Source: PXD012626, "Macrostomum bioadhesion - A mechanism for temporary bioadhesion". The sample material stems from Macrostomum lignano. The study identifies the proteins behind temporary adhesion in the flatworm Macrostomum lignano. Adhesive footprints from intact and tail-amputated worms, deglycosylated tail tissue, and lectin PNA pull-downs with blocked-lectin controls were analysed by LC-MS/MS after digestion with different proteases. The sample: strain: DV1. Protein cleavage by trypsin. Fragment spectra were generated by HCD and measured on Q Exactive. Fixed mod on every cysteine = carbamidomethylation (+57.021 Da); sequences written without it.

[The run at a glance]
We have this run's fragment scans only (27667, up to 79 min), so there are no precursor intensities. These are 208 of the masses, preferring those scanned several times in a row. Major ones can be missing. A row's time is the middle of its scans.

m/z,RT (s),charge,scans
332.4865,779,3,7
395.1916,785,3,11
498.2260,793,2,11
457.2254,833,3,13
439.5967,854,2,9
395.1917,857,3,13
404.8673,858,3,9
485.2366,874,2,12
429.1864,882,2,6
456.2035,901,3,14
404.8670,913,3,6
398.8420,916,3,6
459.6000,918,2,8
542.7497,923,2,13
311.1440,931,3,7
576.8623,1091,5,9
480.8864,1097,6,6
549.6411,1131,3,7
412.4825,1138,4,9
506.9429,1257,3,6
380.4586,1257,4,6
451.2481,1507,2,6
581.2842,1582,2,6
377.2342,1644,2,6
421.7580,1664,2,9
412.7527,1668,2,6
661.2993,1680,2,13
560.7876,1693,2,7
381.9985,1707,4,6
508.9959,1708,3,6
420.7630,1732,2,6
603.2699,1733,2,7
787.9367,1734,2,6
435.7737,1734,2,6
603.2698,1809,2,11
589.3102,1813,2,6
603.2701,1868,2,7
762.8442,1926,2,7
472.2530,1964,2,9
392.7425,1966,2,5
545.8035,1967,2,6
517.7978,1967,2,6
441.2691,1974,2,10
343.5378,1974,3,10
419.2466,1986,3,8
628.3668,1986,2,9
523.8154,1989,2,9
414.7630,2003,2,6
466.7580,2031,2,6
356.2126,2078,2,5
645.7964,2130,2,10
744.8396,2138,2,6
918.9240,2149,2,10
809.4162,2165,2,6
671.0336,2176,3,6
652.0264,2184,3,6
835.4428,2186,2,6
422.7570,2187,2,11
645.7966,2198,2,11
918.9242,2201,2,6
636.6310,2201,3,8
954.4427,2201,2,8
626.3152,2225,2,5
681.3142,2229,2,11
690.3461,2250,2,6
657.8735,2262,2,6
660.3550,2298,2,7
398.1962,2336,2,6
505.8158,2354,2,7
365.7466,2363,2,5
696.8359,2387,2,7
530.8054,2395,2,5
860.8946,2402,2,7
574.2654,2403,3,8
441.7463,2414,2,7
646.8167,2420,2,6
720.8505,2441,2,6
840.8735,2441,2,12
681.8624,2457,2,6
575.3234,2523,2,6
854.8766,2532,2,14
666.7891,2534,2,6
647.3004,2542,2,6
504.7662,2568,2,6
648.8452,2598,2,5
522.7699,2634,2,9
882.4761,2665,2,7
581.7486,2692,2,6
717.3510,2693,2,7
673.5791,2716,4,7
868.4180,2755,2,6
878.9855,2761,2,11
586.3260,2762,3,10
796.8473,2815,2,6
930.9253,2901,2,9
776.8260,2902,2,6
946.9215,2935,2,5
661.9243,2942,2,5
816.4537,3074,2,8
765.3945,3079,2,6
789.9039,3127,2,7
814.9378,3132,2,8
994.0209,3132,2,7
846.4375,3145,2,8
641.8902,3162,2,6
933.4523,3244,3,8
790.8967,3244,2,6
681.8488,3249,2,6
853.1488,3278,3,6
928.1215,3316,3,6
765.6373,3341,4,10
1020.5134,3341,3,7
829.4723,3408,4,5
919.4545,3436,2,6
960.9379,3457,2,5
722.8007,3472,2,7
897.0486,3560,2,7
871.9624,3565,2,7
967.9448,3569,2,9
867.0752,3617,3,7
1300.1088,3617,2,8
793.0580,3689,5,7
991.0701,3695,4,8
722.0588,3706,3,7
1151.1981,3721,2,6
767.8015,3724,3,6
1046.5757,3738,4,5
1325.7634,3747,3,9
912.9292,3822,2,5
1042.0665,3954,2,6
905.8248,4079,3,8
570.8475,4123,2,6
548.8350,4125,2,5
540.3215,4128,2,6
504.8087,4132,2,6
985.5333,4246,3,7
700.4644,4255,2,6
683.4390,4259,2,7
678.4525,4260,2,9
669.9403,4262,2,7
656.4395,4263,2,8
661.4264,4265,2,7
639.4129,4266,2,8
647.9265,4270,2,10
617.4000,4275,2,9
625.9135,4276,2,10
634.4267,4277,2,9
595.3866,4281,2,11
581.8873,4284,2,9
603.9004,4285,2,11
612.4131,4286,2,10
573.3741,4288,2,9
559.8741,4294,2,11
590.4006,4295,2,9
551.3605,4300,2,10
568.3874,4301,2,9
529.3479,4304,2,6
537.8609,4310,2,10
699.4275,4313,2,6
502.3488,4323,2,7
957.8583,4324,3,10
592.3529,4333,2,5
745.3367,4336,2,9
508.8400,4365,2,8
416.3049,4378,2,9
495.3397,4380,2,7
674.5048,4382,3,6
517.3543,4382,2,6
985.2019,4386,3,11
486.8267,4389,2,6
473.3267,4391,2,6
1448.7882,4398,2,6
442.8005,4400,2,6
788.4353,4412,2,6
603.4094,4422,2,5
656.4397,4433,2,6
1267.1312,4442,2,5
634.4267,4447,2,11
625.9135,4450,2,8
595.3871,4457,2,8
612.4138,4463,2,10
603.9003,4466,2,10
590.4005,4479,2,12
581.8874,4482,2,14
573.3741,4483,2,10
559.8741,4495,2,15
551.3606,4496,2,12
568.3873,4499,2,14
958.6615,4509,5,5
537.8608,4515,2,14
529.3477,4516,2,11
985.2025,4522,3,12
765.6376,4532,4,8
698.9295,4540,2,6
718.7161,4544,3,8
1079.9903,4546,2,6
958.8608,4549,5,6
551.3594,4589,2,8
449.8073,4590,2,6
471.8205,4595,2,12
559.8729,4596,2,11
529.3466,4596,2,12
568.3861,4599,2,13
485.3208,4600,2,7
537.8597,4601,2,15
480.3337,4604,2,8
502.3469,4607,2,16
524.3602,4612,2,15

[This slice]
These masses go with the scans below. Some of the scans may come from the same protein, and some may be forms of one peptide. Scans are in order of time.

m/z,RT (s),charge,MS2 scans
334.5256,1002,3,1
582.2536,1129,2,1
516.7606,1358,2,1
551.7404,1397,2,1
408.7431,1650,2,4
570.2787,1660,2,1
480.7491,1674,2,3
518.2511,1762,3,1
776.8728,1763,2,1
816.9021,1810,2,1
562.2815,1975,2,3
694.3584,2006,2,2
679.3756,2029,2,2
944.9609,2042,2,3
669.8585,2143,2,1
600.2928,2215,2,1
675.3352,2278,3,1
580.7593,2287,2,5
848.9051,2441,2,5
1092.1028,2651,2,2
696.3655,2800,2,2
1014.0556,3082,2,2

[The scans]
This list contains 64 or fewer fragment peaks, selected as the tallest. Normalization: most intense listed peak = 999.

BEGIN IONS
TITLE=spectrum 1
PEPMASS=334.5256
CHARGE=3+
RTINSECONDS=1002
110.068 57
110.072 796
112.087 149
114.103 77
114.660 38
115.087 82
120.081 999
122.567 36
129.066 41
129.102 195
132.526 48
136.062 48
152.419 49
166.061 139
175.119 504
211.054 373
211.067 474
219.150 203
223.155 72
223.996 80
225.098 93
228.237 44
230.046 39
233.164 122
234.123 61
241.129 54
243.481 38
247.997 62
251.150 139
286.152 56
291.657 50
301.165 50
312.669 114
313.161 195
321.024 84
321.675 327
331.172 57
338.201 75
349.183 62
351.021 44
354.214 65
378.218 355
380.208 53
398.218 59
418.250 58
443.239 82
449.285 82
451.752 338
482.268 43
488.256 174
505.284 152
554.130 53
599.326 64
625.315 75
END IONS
Candidate: VFLHSSRR
P(correct): 95%
Fragment matches: 120.081 = Imm-F; 110.072 = Imm-H; 175.119 = y1; 378.218 = y6²⁺; 451.752 = y7²⁺; 321.675 = y5²⁺; 219.150 = a2; 313.161 = y5-NH3²⁺; 488.256 = y4-NH3; 505.284 = y4; 112.087 = Imm-R-NH3; 251.150 = int. LH; 312.669 = y5-H2O²⁺; 225.098 = int. HS; 443.239 = y7-NH3²⁺; 625.315 = y5-NH3; 223.155 = int. LH-CO; 398.218 = int. FLH; 418.250 = y3; 331.172 = int. SSR

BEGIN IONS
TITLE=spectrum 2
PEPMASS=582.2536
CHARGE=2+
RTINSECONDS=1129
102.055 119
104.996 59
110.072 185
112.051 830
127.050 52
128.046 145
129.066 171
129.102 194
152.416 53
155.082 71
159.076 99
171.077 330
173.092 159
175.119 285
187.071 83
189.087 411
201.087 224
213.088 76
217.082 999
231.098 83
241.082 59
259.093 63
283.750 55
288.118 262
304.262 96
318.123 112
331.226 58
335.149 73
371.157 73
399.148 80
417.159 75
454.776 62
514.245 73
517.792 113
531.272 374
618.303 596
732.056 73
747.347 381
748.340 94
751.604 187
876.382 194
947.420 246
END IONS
Candidate: TDAEESPVCR
P(correct): 99%
Fragment matches: 217.082 = b2; 618.303 = y5; 189.087 = a2; 747.347 = y6; 531.272 = y4; 175.119 = y1; 288.118 = b3; 947.420 = y8; 201.087 = int. AE; 876.382 = y7; 173.092 = int. AE-CO; 102.055 = Imm-E; 318.123 = y2-NH3; 159.076 = int. DA-CO; 187.071 = int. DA; 231.098 = int. EE-CO; 399.148 = b4-H2O; 417.159 = b4; 514.245 = y4-NH3; 335.149 = y2; 259.093 = int. EE; 241.082 = int. EE-H2O

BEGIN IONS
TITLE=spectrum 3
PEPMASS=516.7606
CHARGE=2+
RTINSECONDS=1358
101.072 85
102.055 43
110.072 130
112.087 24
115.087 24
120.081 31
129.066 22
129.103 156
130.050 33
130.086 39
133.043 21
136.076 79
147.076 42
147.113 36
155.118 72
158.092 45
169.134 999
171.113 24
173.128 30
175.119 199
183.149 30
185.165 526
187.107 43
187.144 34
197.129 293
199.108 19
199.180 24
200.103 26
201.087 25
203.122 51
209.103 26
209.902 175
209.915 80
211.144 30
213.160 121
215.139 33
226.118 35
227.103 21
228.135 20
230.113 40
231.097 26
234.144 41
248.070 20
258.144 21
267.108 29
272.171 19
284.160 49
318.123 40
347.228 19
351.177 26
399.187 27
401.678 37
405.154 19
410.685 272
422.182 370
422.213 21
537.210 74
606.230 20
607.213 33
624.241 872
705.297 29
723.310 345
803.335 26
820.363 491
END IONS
Candidate: VLPVSDSCR
P(correct): 99%
Fragment matches: 169.134 = int. PV-CO; 624.241 = y5; 185.165 = a2; 820.363 = y7; 422.182 = y3; 723.310 = y6; 197.129 = int. PV; 410.685 = y7²⁺; 175.119 = y1; 213.160 = b2; 537.210 = y4; 284.160 = int. PVS; 158.092 = y1-NH3; 187.107 = int. VS; 318.123 = y2-NH3; 401.678 = y7-H2O²⁺; 607.213 = y5-NH3; 183.149 = int. LP-CO; 211.144 = int. LP; 705.297 = y6-H2O; 399.187 = int. PVSD; 803.335 = y7-NH3; 112.087 = Imm-R-NH3; 133.043 = Imm-C(cam); 606.230 = y5-H2O; 248.070 = int. SC; 405.154 = y3-NH3

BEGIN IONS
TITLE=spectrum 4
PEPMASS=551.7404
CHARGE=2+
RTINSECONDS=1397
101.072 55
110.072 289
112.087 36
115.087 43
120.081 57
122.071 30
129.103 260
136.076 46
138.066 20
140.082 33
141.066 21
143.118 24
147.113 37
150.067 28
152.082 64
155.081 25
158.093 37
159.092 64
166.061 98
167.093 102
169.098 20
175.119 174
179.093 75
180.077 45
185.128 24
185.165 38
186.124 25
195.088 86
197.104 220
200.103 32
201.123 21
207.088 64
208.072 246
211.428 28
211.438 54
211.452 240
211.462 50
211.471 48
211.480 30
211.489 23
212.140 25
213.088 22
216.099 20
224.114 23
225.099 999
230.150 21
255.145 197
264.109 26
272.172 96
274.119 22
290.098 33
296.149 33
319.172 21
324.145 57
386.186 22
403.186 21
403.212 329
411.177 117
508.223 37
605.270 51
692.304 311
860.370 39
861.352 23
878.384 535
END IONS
Candidate: SHWSSDMPR
P(correct): 99%
Fragment matches: 225.099 = b2; 878.384 = y7; 403.212 = y3; 692.304 = y6; 110.072 = Imm-H; 197.104 = a2; 255.145 = y2-NH3; 175.119 = y1; 411.177 = b3; 272.172 = y2; 159.092 = Imm-W; 207.088 = b2-H2O; 324.145 = int. HW; 605.270 = y5; 860.370 = y7-H2O; 158.093 = y1-NH3; 508.223 = y8²⁺; 112.087 = Imm-R-NH3; 296.149 = int. HW-CO; 290.098 = int. SSD; 861.352 = y7-NH3; 386.186 = y3-NH3; 274.119 = int. WS

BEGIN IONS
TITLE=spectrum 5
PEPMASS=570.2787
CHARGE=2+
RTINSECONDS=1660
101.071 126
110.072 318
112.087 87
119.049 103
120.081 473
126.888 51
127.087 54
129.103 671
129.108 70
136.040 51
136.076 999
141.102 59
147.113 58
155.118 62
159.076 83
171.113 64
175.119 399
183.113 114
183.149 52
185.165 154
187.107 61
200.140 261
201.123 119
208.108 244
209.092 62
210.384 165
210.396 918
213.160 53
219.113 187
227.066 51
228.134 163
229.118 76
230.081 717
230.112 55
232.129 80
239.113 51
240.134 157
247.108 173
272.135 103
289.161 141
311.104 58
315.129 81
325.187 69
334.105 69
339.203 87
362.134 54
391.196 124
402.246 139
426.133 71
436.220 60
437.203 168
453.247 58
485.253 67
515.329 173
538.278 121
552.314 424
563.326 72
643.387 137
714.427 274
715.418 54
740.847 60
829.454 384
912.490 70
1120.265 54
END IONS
Candidate: YM(ox)DAQLLNR
P(correct): 99%
Fragment matches: 136.076 = Imm-Y; 175.119 = y1; 829.454 = y7; 714.427 = y6; 515.329 = y4; 247.108 = b2-CH4SO; 289.161 = y2; 402.246 = y3; 643.387 = y5; 101.071 = Imm-Q; 538.278 = prec-CH4SO²⁺; 272.135 = y2-NH3; 112.087 = Imm-R-NH3; 315.129 = int. DAQ; 426.133 = b3; 912.490 = y8-CH4SO; 334.105 = int. M(ox)DA; 311.104 = b2; 362.134 = b3-CH4SO

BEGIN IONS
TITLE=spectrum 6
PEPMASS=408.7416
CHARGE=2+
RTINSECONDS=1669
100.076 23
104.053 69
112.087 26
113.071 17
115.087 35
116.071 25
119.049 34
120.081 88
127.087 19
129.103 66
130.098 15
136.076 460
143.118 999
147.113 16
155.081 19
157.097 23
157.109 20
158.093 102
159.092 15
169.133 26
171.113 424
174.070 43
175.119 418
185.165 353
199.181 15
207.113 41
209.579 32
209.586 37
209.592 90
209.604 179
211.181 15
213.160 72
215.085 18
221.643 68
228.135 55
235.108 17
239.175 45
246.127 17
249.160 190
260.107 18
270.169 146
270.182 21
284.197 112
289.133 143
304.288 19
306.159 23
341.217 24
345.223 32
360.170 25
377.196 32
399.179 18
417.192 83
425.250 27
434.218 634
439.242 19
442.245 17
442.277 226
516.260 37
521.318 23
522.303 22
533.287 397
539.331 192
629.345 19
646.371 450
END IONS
Candidate: AVLVGAMR
P(correct): 99%
Fragment matches: 143.118 = a2; 434.218 = y4; 646.371 = y6; 171.113 = b2; 175.119 = y1; 533.287 = y5; 185.165 = int. VL-CO; 289.133 = y2-NH3; 284.197 = b3; 158.093 = y1-NH3; 417.192 = y4-NH3; 213.160 = int. VL; 104.053 = Imm-M; 129.103 = int. VG-CO; 228.135 = int. VGA; 516.260 = y5-NH3; 377.196 = y3; 112.087 = Imm-R-NH3; 360.170 = y3-NH3; 341.217 = int. LVGA; 157.097 = int. VG; 306.159 = y2; 270.182 = int. LVG; 157.109 = y1-H2O; 629.345 = y6-NH3; 260.107 = int. GAM

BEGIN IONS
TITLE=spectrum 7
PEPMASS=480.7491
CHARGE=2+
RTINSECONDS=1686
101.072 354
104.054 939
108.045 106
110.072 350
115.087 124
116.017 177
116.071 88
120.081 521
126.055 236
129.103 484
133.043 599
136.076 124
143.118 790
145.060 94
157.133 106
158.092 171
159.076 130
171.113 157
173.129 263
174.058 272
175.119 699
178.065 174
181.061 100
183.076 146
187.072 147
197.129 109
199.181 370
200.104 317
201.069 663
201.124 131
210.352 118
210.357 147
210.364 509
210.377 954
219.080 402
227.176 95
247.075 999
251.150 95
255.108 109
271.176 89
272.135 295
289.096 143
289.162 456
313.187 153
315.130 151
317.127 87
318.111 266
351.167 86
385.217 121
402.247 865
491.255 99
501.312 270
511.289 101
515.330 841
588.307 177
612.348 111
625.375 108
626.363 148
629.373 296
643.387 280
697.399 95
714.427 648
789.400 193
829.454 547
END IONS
Relative to scan 5, the neutral mass is about 179.06 Da lighter. The peaks in common include that scan's y1, y2, y3, y4, y5, y6 and y7. Shifted by that mass: that scan's b3 to 247.075 (b2 here).
Candidate: MDAQLLNR
P(correct): 99%
Fragment matches: 247.075 = b2; 104.054 = Imm-M; 402.247 = y3; 515.330 = y4; 175.119 = y1; 714.427 = y6; 829.454 = y7; 289.162 = y2; 219.080 = a2; 199.181 = int. LL-CO; 101.072 = Imm-Q; 200.104 = int. AQ; 272.135 = y2-NH3; 643.387 = y5; 318.111 = b3; 158.092 = y1-NH3; 313.187 = int. AQL; 315.130 = int. DAQ; 626.363 = y5-NH3; 187.072 = int. DA; 159.076 = int. DA-CO; 385.217 = y3-NH3; 227.176 = int. LL; 697.399 = y6-NH3

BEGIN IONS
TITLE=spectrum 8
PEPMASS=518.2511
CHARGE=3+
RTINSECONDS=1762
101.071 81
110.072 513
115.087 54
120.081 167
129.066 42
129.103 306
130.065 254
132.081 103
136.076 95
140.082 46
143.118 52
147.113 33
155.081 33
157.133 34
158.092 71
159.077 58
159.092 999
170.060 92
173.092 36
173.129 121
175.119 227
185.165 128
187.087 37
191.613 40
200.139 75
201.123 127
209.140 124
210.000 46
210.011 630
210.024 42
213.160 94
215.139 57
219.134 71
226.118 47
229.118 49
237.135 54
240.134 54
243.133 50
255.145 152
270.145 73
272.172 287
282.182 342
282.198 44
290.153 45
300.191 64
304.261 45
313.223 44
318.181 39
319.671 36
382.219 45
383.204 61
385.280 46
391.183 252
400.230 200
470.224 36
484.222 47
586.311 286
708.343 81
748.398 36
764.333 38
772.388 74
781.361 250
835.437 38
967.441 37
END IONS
Candidate: HVRGESDWWQPR
P(correct): 99%
Fragment matches: 159.092 = Imm-W; 110.072 = Imm-H; 272.172 = y2; 586.311 = y4; 391.183 = b7²⁺; 781.361 = b7; 175.119 = y1; 400.230 = y3; 255.145 = y2-NH3; 209.140 = a2; 101.071 = Imm-Q; 708.343 = y11²⁺; 772.388 = y5; 158.092 = y1-NH3; 383.204 = y3-NH3; 237.135 = b2; 484.222 = b8²⁺; 226.118 = int. QP; 382.219 = y3-H2O; 290.153 = b5²⁺; 764.333 = b7-NH3; 967.441 = b8

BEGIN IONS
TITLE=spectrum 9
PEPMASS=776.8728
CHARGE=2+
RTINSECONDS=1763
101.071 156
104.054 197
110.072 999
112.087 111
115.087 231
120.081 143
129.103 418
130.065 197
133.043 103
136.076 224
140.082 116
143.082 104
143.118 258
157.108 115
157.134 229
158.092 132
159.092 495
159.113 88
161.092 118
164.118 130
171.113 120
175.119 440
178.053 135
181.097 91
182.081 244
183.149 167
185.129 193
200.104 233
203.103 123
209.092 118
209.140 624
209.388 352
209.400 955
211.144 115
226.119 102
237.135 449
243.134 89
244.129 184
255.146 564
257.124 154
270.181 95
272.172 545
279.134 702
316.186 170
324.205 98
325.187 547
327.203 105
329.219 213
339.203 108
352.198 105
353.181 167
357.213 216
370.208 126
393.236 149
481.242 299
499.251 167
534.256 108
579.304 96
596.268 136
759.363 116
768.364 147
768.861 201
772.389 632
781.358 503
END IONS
The same neutral mass as scan 8, at another charge and at about the same time. Shared peaks include scan 8's b2, b7, y1, y2 and y5.
Candidate: HVRGESDWWQPR
P(correct): 99%
Fragment matches: 110.072 = Imm-H; 772.389 = y5; 209.140 = a2; 255.146 = y2-NH3; 272.172 = y2; 781.358 = b7; 159.092 = Imm-W; 237.135 = b2; 175.119 = y1; 768.861 = prec-NH3²⁺ iso1; 101.071 = Imm-Q; 393.236 = b3; 768.364 = prec-NH3²⁺; 158.092 = y1-NH3; 157.108 = y1-H2O; 112.087 = Imm-R-NH3; 579.304 = b5

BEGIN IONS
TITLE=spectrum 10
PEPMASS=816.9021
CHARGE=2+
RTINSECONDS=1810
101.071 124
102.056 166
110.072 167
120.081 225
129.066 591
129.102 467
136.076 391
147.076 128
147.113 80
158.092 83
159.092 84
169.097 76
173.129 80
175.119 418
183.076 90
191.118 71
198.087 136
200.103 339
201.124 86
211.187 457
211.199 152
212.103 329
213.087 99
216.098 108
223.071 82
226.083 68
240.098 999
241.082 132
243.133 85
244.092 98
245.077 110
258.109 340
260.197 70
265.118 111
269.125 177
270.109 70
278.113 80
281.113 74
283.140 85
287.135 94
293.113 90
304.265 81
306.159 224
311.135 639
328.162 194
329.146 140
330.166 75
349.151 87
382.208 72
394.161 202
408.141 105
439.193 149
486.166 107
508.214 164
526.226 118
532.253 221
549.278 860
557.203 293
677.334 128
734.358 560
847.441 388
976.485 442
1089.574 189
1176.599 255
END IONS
Candidate: EQAQSIELGQPNYR
P(correct): 99%
Fragment matches: 240.098 = b2-H2O; 549.278 = y4; 311.135 = b3-H2O; 734.358 = y6; 976.485 = y8; 175.119 = y1; 136.076 = Imm-Y; 847.441 = y7; 258.109 = b2; 200.103 = int. QA; 212.103 = int. PN; 1176.599 = y10; 532.253 = y4-NH3; 328.162 = int. QAQ; 1089.574 = y9; 269.125 = int. AQS-H2O; 102.056 = a1; 439.193 = b4-H2O; 329.146 = b3; 198.087 = int. QS-H2O; 241.082 = b2-NH3; 677.334 = y5; 101.071 = Imm-Q; 526.226 = b5-H2O; 216.098 = int. QS; 287.135 = int. AQS; 201.124 = int. SI; 283.140 = int. GQP; 243.133 = int. IE; 158.092 = y1-NH3; 173.129 = int. SI-CO; 278.113 = int. NY; 330.166 = int. SIE

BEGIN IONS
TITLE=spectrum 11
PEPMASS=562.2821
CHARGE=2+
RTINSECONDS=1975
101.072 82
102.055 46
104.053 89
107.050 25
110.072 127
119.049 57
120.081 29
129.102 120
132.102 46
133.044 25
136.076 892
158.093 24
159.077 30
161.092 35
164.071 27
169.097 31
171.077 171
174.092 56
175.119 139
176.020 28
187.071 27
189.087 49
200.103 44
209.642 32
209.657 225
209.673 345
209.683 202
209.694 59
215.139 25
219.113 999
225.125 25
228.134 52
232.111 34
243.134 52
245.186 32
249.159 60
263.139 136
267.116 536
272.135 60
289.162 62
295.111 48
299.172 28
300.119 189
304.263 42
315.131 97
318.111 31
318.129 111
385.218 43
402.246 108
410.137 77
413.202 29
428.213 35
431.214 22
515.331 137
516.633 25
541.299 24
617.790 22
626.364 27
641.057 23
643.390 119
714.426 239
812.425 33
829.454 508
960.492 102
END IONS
Compared with scan 5, this peptide measures about 15.99 Da lighter. The peaks in common include that scan's y1, y2, y3, y4, y5, y6 and y7. Moved by the same mass: that scan's b2 to 295.111, b3 to 410.137.
Candidate: YMDAQLLNR
P(correct): 99%
Fragment matches: 136.076 = Imm-Y; 267.116 = a2; 829.454 = y7; 714.426 = y6; 175.119 = y1; 515.331 = y4; 643.390 = y5; 402.246 = y3; 960.492 = y8; 315.131 = int. DAQ; 104.053 = Imm-M; 101.072 = Imm-Q; 410.137 = b3; 289.162 = y2; 272.135 = y2-NH3; 228.134 = int. LN; 295.111 = b2; 200.103 = int. AQ; 385.218 = y3-NH3; 428.213 = int. DAQL; 812.425 = y7-NH3; 318.111 = int. MDA; 159.077 = int. DA-CO; 626.364 = y5-NH3; 187.071 = int. DA; 158.093 = y1-NH3

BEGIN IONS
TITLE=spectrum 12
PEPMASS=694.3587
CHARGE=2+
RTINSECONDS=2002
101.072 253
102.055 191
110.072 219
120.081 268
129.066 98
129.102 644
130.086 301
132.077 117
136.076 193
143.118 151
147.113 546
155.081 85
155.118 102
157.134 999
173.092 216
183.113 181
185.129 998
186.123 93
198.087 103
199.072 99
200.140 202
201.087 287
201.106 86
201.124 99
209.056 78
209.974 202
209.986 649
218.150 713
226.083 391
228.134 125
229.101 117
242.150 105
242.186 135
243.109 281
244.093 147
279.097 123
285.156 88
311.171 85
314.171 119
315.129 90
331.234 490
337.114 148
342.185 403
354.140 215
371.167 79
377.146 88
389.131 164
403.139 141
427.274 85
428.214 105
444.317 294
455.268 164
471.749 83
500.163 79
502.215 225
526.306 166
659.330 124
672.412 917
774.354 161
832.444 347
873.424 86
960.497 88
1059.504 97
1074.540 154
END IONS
Candidate: IAENQCPMLLAK
P(correct): 99%
Fragment matches: 157.134 = a2; 185.129 = b2; 672.412 = y6; 218.150 = y2; 129.102 = y1-H2O; 147.113 = y1; 331.234 = y3; 342.185 = int. PML; 226.083 = int. EN-H2O; 832.444 = y7; 130.086 = y1-NH3; 444.317 = y4; 201.087 = int. AE; 243.109 = int. NQ; 101.072 = Imm-Q; 502.215 = int. CPML; 173.092 = int. AE-CO; 200.140 = y2-H2O; 102.055 = Imm-E; 526.306 = int. PMLLA; 455.268 = int. PMLL; 389.131 = int. CPM; 1074.540 = y9; 244.093 = int. EN; 403.139 = int. NQC; 314.171 = b3; 229.101 = int. PM; 428.214 = b4; 201.124 = y2-NH3; 315.129 = int. AEN; 960.497 = y8; 201.106 = int. PM-CO

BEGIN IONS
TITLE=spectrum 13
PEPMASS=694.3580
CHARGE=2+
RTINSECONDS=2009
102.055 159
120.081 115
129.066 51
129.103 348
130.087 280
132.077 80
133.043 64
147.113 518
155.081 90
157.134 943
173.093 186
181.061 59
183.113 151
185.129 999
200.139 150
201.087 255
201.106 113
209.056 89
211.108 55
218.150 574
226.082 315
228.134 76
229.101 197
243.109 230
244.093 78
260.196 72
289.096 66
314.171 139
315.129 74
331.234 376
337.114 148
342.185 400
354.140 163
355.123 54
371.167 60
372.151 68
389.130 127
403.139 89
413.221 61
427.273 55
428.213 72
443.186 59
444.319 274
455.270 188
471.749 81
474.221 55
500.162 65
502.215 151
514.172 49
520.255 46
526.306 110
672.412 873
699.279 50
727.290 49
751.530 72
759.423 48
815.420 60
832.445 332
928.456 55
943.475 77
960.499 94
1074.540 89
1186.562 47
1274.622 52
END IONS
The same precursor as scan 12 and at about the same time. The peaks in common include that scan's y1, y2, y3, y4, y6, y7, y8 and y9.
Candidate: IAENQCPMLLAK
P(correct): 99%
Fragment matches: 185.129 = b2; 157.134 = a2; 672.412 = y6; 218.150 = y2; 147.113 = y1; 342.185 = int. PML; 331.234 = y3; 129.103 = y1-H2O; 832.445 = y7; 226.082 = int. EN-H2O; 130.087 = y1-NH3; 444.319 = y4; 201.087 = int. AE; 243.109 = int. NQ; 229.101 = int. PM; 455.270 = int. PMLL; 173.093 = int. AE-CO; 354.140 = int. ENQ-H2O; 102.055 = Imm-E; 502.215 = int. CPML; 200.139 = y2-H2O; 314.171 = b3; 389.130 = int. CPM; 201.106 = int. PM-CO; 526.306 = int. PMLLA; 960.499 = y8; 403.139 = int. NQC; 1074.540 = y9; 244.093 = int. EN; 943.475 = y8-NH3; 315.129 = int. AEN; 428.213 = b4; 372.151 = int. ENQ; 289.096 = int. QC; 133.043 = Imm-C(cam); 815.420 = y7-NH3; 443.186 = int. AENQ; 1274.622 = y11; 699.279 = b6-NH3; 1186.562 = y10-NH3

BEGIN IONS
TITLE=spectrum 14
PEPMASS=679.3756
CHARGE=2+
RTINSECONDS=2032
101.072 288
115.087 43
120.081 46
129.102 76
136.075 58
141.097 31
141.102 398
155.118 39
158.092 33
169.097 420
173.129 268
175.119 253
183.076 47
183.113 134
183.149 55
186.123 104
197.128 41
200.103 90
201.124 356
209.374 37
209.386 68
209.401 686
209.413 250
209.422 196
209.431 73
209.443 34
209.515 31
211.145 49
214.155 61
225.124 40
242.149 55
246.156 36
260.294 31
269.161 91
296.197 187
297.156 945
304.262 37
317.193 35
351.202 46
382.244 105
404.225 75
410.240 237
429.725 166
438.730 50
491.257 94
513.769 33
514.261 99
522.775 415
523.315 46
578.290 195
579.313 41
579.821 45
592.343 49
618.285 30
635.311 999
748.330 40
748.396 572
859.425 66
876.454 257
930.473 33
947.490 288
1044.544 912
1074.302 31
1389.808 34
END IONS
Candidate: ISIPAQLGSSSAAR
P(correct): 99%
Fragment matches: 635.311 = y7; 297.156 = int. PAQ; 1044.544 = y11; 748.396 = y8; 169.097 = int. PA; 522.775 = y11²⁺; 141.102 = int. PA-CO; 201.124 = b2; 947.490 = y10; 101.072 = Imm-Q; 173.129 = a2; 876.454 = y9; 175.119 = y1; 410.240 = int. IPAQ; 578.290 = y6; 296.197 = b3-H2O; 429.725 = y9-H2O²⁺; 183.113 = b2-H2O; 514.261 = y11-NH3²⁺; 491.257 = y5; 200.103 = int. AQ; 404.225 = y4; 859.425 = y9-NH3; 214.155 = int. QL-CO; 183.149 = int. IP-CO; 242.149 = int. QL; 438.730 = y9²⁺; 592.343 = b6-H2O; 211.145 = int. IP; 579.313 = y12²⁺; 246.156 = y2; 317.193 = y3; 513.769 = y11-H2O²⁺; 930.473 = y10-NH3; 158.092 = y1-NH3; 618.285 = y7-NH3

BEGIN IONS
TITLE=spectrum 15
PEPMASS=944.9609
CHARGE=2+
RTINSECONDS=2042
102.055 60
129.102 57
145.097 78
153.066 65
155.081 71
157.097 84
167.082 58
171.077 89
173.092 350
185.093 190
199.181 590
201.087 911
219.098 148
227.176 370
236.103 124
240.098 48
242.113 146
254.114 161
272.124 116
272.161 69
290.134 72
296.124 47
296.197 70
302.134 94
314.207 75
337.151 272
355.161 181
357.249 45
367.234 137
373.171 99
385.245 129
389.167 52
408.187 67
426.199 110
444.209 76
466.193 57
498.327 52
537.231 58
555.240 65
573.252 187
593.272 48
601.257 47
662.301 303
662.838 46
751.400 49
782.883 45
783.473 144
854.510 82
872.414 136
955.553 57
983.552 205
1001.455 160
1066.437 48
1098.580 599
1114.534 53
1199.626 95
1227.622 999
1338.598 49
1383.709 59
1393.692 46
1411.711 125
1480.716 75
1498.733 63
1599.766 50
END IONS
Candidate: LLSAIERAEDEPSSTAEA
P(correct): 99%
Fragment matches: 1227.622 = b11; 201.087 = y2-H2O; 1098.580 = b10; 199.181 = a2; 227.176 = b2; 173.092 = int. TA; 662.301 = y7; 983.552 = b9; 185.093 = int. PS; 573.252 = int. PSSTAE; 219.098 = y2; 783.473 = b7; 367.234 = b4-H2O; 385.245 = b4; 1411.711 = b13; 272.124 = y3-H2O; 373.171 = y4-H2O; 1199.626 = a11; 302.134 = int. TAE; 157.097 = int. PS-CO; 854.510 = b8; 145.097 = int. TA-CO; 444.209 = int. PSSTA; 1480.716 = b14-H2O; 314.207 = b3; 290.134 = y3; 155.081 = int. TA-H2O; 296.197 = b3-H2O; 272.161 = int. LSA; 1498.733 = b14; 102.055 = Imm-E; 1383.709 = a13; 167.082 = int. PS-H2O; 955.553 = a9; 498.327 = b5; 389.167 = int. STAE; 662.838 = b12²⁺; 1393.692 = b13-H2O; 357.249 = a4

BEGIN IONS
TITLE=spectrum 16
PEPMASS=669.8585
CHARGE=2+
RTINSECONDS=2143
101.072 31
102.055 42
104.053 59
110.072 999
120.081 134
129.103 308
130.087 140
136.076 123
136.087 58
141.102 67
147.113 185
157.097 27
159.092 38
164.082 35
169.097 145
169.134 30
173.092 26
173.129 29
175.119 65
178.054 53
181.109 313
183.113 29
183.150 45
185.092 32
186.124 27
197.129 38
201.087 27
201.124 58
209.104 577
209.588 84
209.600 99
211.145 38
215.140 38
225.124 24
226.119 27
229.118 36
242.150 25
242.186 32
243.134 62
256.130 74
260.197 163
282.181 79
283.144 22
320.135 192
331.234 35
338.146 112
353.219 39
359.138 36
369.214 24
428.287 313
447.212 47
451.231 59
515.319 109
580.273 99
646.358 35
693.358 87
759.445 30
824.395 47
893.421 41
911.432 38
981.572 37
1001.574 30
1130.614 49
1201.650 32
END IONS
Candidate: HAELELMSPALK
P(correct): 99%
Fragment matches: 110.072 = Imm-H; 209.104 = b2; 181.109 = a2; 428.287 = y4; 129.103 = y1-H2O; 320.135 = b3-H2O; 147.113 = y1; 260.197 = y2; 169.097 = int. PA; 130.087 = y1-NH3; 338.146 = b3; 515.319 = y5; 580.273 = b5; 693.358 = b6; 282.181 = int. PAL; 256.130 = int. SPA; 141.102 = int. PA-CO; 243.134 = int. EL; 451.231 = b4; 104.053 = Imm-M; 1130.614 = y10; 824.395 = b7; 447.212 = b8-H2O²⁺; 102.055 = Imm-E; 893.421 = b8-H2O; 215.140 = int. EL-CO; 911.432 = b8; 646.358 = y6; 331.234 = y3; 185.092 = int. SP; 1201.650 = y11; 242.186 = y2-H2O; 759.445 = y7; 1001.574 = y9; 201.087 = int. AE; 157.097 = int. SP-CO; 173.092 = int. AE-CO; 225.124 = int. EL-H2O; 369.214 = int. SPAL

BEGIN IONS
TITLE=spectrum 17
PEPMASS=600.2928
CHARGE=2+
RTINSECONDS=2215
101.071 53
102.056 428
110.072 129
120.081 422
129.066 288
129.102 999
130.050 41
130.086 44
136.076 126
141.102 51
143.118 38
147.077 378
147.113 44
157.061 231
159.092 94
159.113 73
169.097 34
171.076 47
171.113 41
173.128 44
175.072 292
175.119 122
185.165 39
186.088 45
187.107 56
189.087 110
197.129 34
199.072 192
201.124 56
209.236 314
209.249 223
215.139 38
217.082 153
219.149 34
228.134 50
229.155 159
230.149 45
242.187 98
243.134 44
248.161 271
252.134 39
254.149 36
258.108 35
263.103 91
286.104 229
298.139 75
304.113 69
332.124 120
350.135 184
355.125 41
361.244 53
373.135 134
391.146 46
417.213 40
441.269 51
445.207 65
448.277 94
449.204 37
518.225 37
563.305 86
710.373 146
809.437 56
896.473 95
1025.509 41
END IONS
Candidate: SSESVFDSLKT
P(correct): 99%
Fragment matches: 102.056 = y1-H2O; 120.081 = Imm-F; 147.077 = a2; 175.072 = b2; 248.161 = y2; 157.061 = b2-H2O; 286.104 = b3-H2O; 350.135 = int. FDS; 710.373 = y6; 373.135 = b4-H2O; 332.124 = int. FDS-H2O; 896.473 = y8; 448.277 = y4; 563.305 = y5; 304.113 = b3; 809.437 = y7; 361.244 = y3; 391.146 = b4; 230.149 = y2-H2O; 1025.509 = y9; 449.204 = int. SVFD

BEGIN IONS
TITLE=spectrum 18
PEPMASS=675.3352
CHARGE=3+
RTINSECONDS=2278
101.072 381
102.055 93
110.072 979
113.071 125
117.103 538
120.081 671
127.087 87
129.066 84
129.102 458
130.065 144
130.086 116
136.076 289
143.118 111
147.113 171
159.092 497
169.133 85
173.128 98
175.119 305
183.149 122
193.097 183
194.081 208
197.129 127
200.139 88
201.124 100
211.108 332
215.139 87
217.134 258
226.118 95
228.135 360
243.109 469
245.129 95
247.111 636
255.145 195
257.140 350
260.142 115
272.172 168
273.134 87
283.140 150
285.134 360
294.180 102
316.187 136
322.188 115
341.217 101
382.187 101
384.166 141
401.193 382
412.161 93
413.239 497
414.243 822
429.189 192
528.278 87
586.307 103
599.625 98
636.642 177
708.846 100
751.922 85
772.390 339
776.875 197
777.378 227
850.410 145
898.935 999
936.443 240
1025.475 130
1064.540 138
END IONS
Relative to scan 8, this peptide measures about 471.25 Da heavier. Recurring here: that scan's y1, y2, y4 and y5.
Candidate: VQPFHVRGESDWWQPR
P(correct): 90%
Fragment matches: 898.935 = y14²⁺; 110.072 = Imm-H; 120.081 = Imm-F; 159.092 = Imm-W; 101.072 = Imm-Q; 228.135 = b2; 772.390 = y5; 211.108 = b2-NH3; 175.119 = y1; 777.378 = y12²⁺ iso1; 776.875 = y12²⁺; 255.145 = y2-NH3; 272.172 = y2; 850.410 = y13²⁺; 586.307 = y4; 382.187 = int. PFH; 599.625 = y14³⁺; 102.055 = Imm-E; 200.139 = a2

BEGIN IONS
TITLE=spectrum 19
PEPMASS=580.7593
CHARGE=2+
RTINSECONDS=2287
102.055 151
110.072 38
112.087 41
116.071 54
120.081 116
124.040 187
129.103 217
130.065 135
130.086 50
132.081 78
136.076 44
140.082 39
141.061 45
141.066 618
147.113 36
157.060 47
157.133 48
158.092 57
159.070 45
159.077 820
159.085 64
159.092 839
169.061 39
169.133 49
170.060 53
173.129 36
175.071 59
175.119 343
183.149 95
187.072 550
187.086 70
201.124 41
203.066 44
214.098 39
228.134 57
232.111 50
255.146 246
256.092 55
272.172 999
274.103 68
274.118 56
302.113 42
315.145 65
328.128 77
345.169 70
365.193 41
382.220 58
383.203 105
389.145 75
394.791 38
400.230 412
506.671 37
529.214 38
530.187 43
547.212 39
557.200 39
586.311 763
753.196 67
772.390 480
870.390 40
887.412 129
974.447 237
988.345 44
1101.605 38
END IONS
Compared with scan 9, this peptide measures about 392.23 Da lighter. The peaks in common include scan 9's y1, y2 and y5. Moved by the same mass: scan 9's b5 to 187.072 (b2 here).
Candidate: GESDWWQPR
P(correct): 99%
Fragment matches: 272.172 = y2; 159.092 = Imm-W; 159.077 = a2; 586.311 = y4; 187.072 = b2; 772.390 = y5; 400.230 = y3; 175.119 = y1; 255.146 = y2-NH3; 974.447 = y7; 102.055 = Imm-E; 887.412 = y6; 383.203 = y3-NH3; 389.145 = int. SDW; 274.103 = b3; 315.145 = int. WQ; 175.071 = int. SD-CO; 382.220 = y3-H2O; 158.092 = y1-NH3; 274.118 = int. DW-CO; 256.092 = b3-H2O; 203.066 = int. SD; 302.113 = int. DW; 112.087 = Imm-R-NH3; 870.390 = y6-NH3; 557.200 = b5-H2O; 169.061 = b2-H2O

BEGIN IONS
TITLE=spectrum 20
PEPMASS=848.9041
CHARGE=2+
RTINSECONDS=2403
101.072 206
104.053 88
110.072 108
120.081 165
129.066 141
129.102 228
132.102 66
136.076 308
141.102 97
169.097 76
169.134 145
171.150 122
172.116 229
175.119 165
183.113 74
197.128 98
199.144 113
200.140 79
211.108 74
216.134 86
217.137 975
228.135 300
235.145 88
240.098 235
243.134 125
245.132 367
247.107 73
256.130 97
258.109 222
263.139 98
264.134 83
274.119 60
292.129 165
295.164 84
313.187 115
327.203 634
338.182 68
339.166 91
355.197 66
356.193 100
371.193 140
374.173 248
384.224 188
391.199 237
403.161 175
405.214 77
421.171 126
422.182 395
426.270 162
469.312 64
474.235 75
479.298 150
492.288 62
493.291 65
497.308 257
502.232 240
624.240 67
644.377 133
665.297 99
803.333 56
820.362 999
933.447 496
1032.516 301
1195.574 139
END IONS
Against scan 3, the neutral mass is about 664.29 Da heavier. Recurring here: that scan's y1, y3, y5 and y7.
Candidate: MIEQYVLPVSDSCR
P(correct): 99%
Fragment matches: 820.362 = y7; 217.137 = a2; 933.447 = y8; 422.182 = y3; 245.132 = b2; 136.076 = Imm-Y; 1032.516 = y9; 374.173 = b3; 502.232 = b4; 391.199 = int. QYV; 240.098 = int. EQ-H2O; 258.109 = int. EQ; 101.072 = Imm-Q; 403.161 = int. EQY-H2O; 292.129 = int. QY; 175.119 = y1; 169.134 = int. PV-CO; 371.193 = int. IEQ; 1195.574 = y10; 421.171 = int. EQY; 243.134 = int. IE; 665.297 = b5; 197.128 = int. PV; 263.139 = int. YV; 104.053 = Imm-M; 235.145 = int. YV-CO; 264.134 = int. QY-CO; 474.235 = a4; 624.240 = y5; 803.333 = y7-NH3

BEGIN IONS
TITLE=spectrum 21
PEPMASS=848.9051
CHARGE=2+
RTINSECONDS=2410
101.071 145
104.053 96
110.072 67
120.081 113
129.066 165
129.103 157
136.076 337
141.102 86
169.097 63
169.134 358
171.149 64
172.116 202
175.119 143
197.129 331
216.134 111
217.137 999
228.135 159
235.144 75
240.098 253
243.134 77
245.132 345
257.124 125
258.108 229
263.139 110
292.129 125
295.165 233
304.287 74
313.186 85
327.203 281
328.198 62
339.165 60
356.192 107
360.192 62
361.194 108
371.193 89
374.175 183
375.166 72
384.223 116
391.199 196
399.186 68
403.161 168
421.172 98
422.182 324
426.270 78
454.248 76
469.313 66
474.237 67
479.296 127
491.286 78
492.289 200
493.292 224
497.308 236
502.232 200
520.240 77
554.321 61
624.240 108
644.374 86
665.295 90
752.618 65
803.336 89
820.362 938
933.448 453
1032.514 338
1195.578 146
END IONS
Same precursor as scan 20 and at about the same time. Shared peaks include scan 20's b5, y1, y3, y5, y7, y8, y9 and y10.
Candidate: MIEQYVLPVSDSCR
P(correct): 99%
Fragment matches: 217.137 = a2; 820.362 = y7; 933.448 = y8; 169.134 = int. PV-CO; 245.132 = b2; 1032.514 = y9; 136.076 = Imm-Y; 197.129 = int. PV; 422.182 = y3; 240.098 = int. EQ-H2O; 258.108 = int. EQ; 502.232 = b4; 391.199 = int. QYV; 374.175 = b3; 403.161 = int. EQY-H2O; 1195.578 = y10; 101.071 = Imm-Q; 175.119 = y1; 292.129 = int. QY; 263.139 = int. YV; 624.240 = y5; 421.172 = int. EQY; 104.053 = Imm-M; 665.295 = b5; 803.336 = y7-NH3; 371.193 = int. IEQ; 520.240 = int. EQYV; 243.134 = int. IE; 235.144 = int. YV-CO; 399.186 = int. PVSD; 474.237 = a4

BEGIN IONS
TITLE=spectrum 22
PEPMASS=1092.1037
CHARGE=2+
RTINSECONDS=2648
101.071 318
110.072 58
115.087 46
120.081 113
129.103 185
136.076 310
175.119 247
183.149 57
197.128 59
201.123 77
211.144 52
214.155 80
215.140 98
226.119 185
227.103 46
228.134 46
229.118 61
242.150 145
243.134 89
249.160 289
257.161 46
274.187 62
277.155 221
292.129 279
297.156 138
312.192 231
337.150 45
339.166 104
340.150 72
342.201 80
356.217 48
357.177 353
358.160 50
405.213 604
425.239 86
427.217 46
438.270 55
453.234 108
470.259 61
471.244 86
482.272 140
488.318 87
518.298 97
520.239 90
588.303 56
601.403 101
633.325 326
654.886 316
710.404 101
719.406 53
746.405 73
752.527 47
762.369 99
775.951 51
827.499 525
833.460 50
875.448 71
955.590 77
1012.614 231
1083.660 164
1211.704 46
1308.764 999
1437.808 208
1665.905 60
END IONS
Candidate: LYQLDIEPQAGKPEITIVR
P(correct): 99%
Fragment matches: 1308.764 = y12; 405.213 = b3; 827.499 = y7; 357.177 = int. QLD; 633.325 = b5; 101.071 = Imm-Q; 654.886 = y12²⁺; 136.076 = Imm-Y; 249.160 = a2; 292.129 = int. YQ; 175.119 = y1; 1012.614 = y9; 277.155 = b2; 1437.808 = y13; 226.119 = int. PQ; 1083.660 = y10; 242.150 = int. QL; 482.272 = int. PQAGK; 297.156 = int. PQA; 601.403 = y5; 710.404 = y13-H2O²⁺; 215.140 = int. IT; 518.298 = b4; 520.239 = int. YQLD; 243.134 = int. IE; 488.318 = y4; 471.244 = int. LDIE; 342.201 = int. LDI; 214.155 = int. QL-CO; 955.590 = y8; 201.123 = int. LD-CO; 746.405 = b6; 340.150 = int. DIE-H2O; 875.448 = b7; 274.187 = y2; 229.118 = int. LD; 470.259 = int. QLDI; 1665.905 = y15; 197.128 = int. IT-H2O; 719.406 = y13²⁺; 775.951 = y14²⁺; 358.160 = int. DIE; 833.460 = y15²⁺; 227.103 = int. EP; 257.161 = y2-NH3; 1211.704 = y11

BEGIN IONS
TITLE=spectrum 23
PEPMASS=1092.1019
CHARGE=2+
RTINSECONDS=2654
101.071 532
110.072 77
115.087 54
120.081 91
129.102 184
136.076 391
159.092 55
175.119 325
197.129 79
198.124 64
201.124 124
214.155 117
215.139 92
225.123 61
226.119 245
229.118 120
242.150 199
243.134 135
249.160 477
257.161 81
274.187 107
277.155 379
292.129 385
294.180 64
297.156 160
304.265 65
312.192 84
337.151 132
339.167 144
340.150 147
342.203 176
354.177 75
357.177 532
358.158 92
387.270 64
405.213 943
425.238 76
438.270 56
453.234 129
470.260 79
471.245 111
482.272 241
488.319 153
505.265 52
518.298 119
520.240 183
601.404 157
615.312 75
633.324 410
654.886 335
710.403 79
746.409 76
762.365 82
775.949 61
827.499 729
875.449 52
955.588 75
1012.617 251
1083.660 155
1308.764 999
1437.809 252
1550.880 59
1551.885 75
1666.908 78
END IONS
Same precursor as scan 22 and at about the same time. Shared peaks include scan 22's y7, y8, y9, y10, y12, y12²⁺, y13 and y14²⁺.
Candidate: LYQLDIEPQAGKPEITIVR
P(correct): 99%
Fragment matches: 1308.764 = y12; 405.213 = b3; 827.499 = y7; 101.071 = Imm-Q; 357.177 = int. QLD; 249.160 = a2; 633.324 = b5; 136.076 = Imm-Y; 292.129 = int. YQ; 277.155 = b2; 654.886 = y12²⁺; 175.119 = y1; 1437.809 = y13; 1012.617 = y9; 226.119 = int. PQ; 482.272 = int. PQAGK; 242.150 = int. QL; 520.240 = int. YQLD; 342.203 = int. LDI; 297.156 = int. PQA; 601.404 = y5; 1083.660 = y10; 488.319 = y4; 340.150 = int. DIE-H2O; 243.134 = int. IE; 201.124 = int. LD-CO; 229.118 = int. LD; 518.298 = b4; 214.155 = int. QL-CO; 471.245 = int. LDIE; 274.187 = y2; 215.139 = int. IT; 358.158 = int. DIE; 257.161 = y2-NH3; 710.403 = y13-H2O²⁺; 197.129 = int. IT-H2O; 470.260 = int. QLDI; 746.409 = b6; 354.177 = int. PQAG; 615.312 = b5-H2O; 955.588 = y8; 1551.885 = y14 iso1; 387.270 = y3; 198.124 = int. PQ-CO; 775.949 = y14²⁺; 225.123 = int. IE-H2O; 1550.880 = y14; 875.449 = b7

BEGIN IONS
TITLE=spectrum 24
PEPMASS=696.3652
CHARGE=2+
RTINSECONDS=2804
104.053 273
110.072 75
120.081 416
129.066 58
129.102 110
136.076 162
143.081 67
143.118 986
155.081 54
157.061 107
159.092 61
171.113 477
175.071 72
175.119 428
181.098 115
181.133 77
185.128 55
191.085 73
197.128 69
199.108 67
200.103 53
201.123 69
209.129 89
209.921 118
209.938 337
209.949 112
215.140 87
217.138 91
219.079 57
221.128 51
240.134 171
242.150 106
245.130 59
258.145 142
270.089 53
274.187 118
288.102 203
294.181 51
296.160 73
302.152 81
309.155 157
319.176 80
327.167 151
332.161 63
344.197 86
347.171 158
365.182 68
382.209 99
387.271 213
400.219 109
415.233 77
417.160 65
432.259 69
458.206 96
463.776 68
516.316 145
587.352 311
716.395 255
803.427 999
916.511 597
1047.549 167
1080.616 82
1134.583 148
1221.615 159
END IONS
Candidate: GLSSMLSEAEIVR
P(correct): 99%
Fragment matches: 803.427 = y7; 143.118 = a2; 916.511 = y8; 171.113 = b2; 175.119 = y1; 587.352 = y5; 104.053 = Imm-M; 716.395 = y6; 387.271 = y3; 240.134 = b3-H2O; 1047.549 = y9; 1221.615 = y11; 327.167 = b4-H2O; 1134.583 = y10; 516.316 = y4; 258.145 = b3; 274.187 = y2; 157.061 = int. SS-H2O; 458.206 = b5-H2O; 217.138 = int. ML-CO; 191.085 = int. SM-CO; 175.071 = int. SS; 201.123 = int. LS; 417.160 = int. SEAE; 332.161 = int. SML; 245.130 = int. ML; 219.079 = int. SM

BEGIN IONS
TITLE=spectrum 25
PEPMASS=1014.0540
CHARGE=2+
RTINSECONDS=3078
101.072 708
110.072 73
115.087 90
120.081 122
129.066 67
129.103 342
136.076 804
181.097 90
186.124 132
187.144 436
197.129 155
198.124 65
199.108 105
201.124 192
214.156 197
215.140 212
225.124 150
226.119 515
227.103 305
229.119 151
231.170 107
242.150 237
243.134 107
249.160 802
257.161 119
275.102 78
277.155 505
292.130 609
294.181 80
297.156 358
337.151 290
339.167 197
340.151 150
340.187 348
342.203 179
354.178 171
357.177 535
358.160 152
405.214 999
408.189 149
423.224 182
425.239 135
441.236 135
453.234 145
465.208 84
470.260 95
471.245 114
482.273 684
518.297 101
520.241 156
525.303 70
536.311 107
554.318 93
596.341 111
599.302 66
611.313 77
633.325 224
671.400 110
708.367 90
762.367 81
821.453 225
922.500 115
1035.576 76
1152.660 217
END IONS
Against scan 23, the neutral mass is about 156.10 Da lighter. Recurring here: scan 23's b2, b3, b4 and b5. Shifted by that mass: that scan's y3 to 231.170 (y2 here), y7 to 671.400 (y6 here), y12 to 1152.660 (y11 here).
Candidate: LYQLDIEPQAGKPEITIV
P(correct): 70%
Fragment matches: 405.214 = b3; 136.076 = Imm-Y; 249.160 = a2; 101.072 = Imm-Q; 482.273 = int. PQAGK; 357.177 = int. QLD; 277.155 = b2; 297.156 = int. PQA; 340.187 = int. IEP; 633.325 = b5; 1152.660 = y11; 342.203 = int. LDI; 354.178 = int. PQAG; 520.241 = int. YQLD; 358.160 = int. DIE; 340.151 = int. DIE-H2O; 441.236 = int. PEIT; 257.161 = int. AGK; 471.245 = int. LDIE; 671.400 = y6; 231.170 = y2; 518.297 = b4; 470.260 = int. QLDI; 554.318 = int. PEITI

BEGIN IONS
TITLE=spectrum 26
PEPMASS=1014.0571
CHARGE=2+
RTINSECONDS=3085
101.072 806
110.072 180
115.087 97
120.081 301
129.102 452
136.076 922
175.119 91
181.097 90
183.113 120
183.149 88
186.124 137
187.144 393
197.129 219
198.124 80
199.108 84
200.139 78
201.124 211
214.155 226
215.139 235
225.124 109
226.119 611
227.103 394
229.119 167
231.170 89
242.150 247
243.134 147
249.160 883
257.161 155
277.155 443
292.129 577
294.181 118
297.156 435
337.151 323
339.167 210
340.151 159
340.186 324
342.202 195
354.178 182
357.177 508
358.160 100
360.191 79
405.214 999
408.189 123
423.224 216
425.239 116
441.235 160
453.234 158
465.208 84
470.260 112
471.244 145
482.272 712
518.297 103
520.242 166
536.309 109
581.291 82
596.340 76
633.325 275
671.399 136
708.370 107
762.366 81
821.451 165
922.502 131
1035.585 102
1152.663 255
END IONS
Relative to scan 23, the neutral mass is about 156.09 Da lighter. Shared peaks include that scan's b2, b3, b4 and b5. Shifted by that mass: that scan's y7 to 671.399 (y6 here), y12 to 1152.663 (y11 here).
Candidate: LYQLDIEPQAGKPEITIV
P(correct): 80%
Fragment matches: 405.214 = b3; 136.076 = Imm-Y; 249.160 = a2; 101.072 = Imm-Q; 482.272 = int. PQAGK; 357.177 = int. QLD; 277.155 = b2; 297.156 = int. PQA; 340.186 = int. IEP; 633.325 = b5; 1152.663 = y11; 342.202 = int. LDI; 354.178 = int. PQAG; 520.242 = int. YQLD; 441.235 = int. PEIT; 340.151 = int. DIE-H2O; 257.161 = int. AGK; 471.244 = int. LDIE; 671.399 = y6; 470.260 = int. QLDI; 518.297 = b4; 358.160 = int. DIE; 231.170 = y2

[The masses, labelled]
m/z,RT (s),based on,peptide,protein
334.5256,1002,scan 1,VFLHSSRR,VWFD domain-containing protein (A0A267G4B8)
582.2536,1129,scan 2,TDAEESPVCR,VWFD domain-containing protein (A0A267G4B8)
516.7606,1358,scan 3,VLPVSDSCR,VWFD domain-containing protein (A0A267G4B8)
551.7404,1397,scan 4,SHWSSDMPR,VWFD domain-containing protein (A0A267G4B8)
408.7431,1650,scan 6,AVLVGAMR,VWFD domain-containing protein (A0A267G4B8)
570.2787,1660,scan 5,YM(ox)DAQLLNR,VWFD domain-containing protein (A0A267G4B8)
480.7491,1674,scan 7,MDAQLLNR,VWFD domain-containing protein (A0A267G4B8)
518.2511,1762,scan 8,HVRGESDWWQPR,VWFD domain-containing protein (A0A267G4B8)
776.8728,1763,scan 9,HVRGESDWWQPR,VWFD domain-containing protein (A0A267G4B8)
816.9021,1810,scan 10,EQAQSIELGQPNYR,VWFD domain-containing protein (A0A267G4B8)
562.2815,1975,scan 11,YMDAQLLNR,VWFD domain-containing protein (A0A267G4B8)
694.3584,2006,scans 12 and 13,IAENQCPMLLAK,VWFD domain-containing protein (A0A267G4B8)
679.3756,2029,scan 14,ISIPAQLGSSSAAR,VWFD domain-containing protein (A0A267G4B8)
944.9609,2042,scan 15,LLSAIERAEDEPSSTAEA,VWFD domain-containing protein (A0A267G4B8)
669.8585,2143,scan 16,HAELELMSPALK,VWFD domain-containing protein (A0A267G4B8)
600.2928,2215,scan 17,SSESVFDSLKT,VWFD domain-containing protein (A0A267G4B8)
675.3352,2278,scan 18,VQPFHVRGESDWWQPR,VWFD domain-containing protein (A0A267G4B8)
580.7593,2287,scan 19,GESDWWQPR,VWFD domain-containing protein (A0A267G4B8)
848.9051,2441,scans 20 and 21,MIEQYVLPVSDSCR,VWFD domain-containing protein (A0A267G4B8)
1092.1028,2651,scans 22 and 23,LYQLDIEPQAGKPEITIVR,VWFD domain-containing protein (A0A267G4B8)
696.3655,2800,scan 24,GLSSMLSEAEIVR,VWFD domain-containing protein (A0A267G4B8)
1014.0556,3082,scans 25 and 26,LYQLDIEPQAGKPEITIV (uncertain),"VWFD domain-containing protein (A0A267G4B8), if the peptide is right"

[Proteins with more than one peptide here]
- Scans 1, 2, 3, 4, 5, 6, 7, 8, 9, 10, 11, 12, 13, 14, 15, 16, 17, 18, 19, 20, 21, 22, 23 and 24: 19 peptides of VWFD domain-containing protein (BOX15_Mlig008746g5, A0A267G4B8). These scans cover residues 1514-1525, 1684-1697, 1705-1727, 1745-1756, 1780-1787, 1881-1891, 1893-1902, 1919-1943, 1999-2012, 2055-2073, 2103-2110, 2117-2129 and 2133-2150 of its 2152 residues. Scans 25 and 26 may belong here too.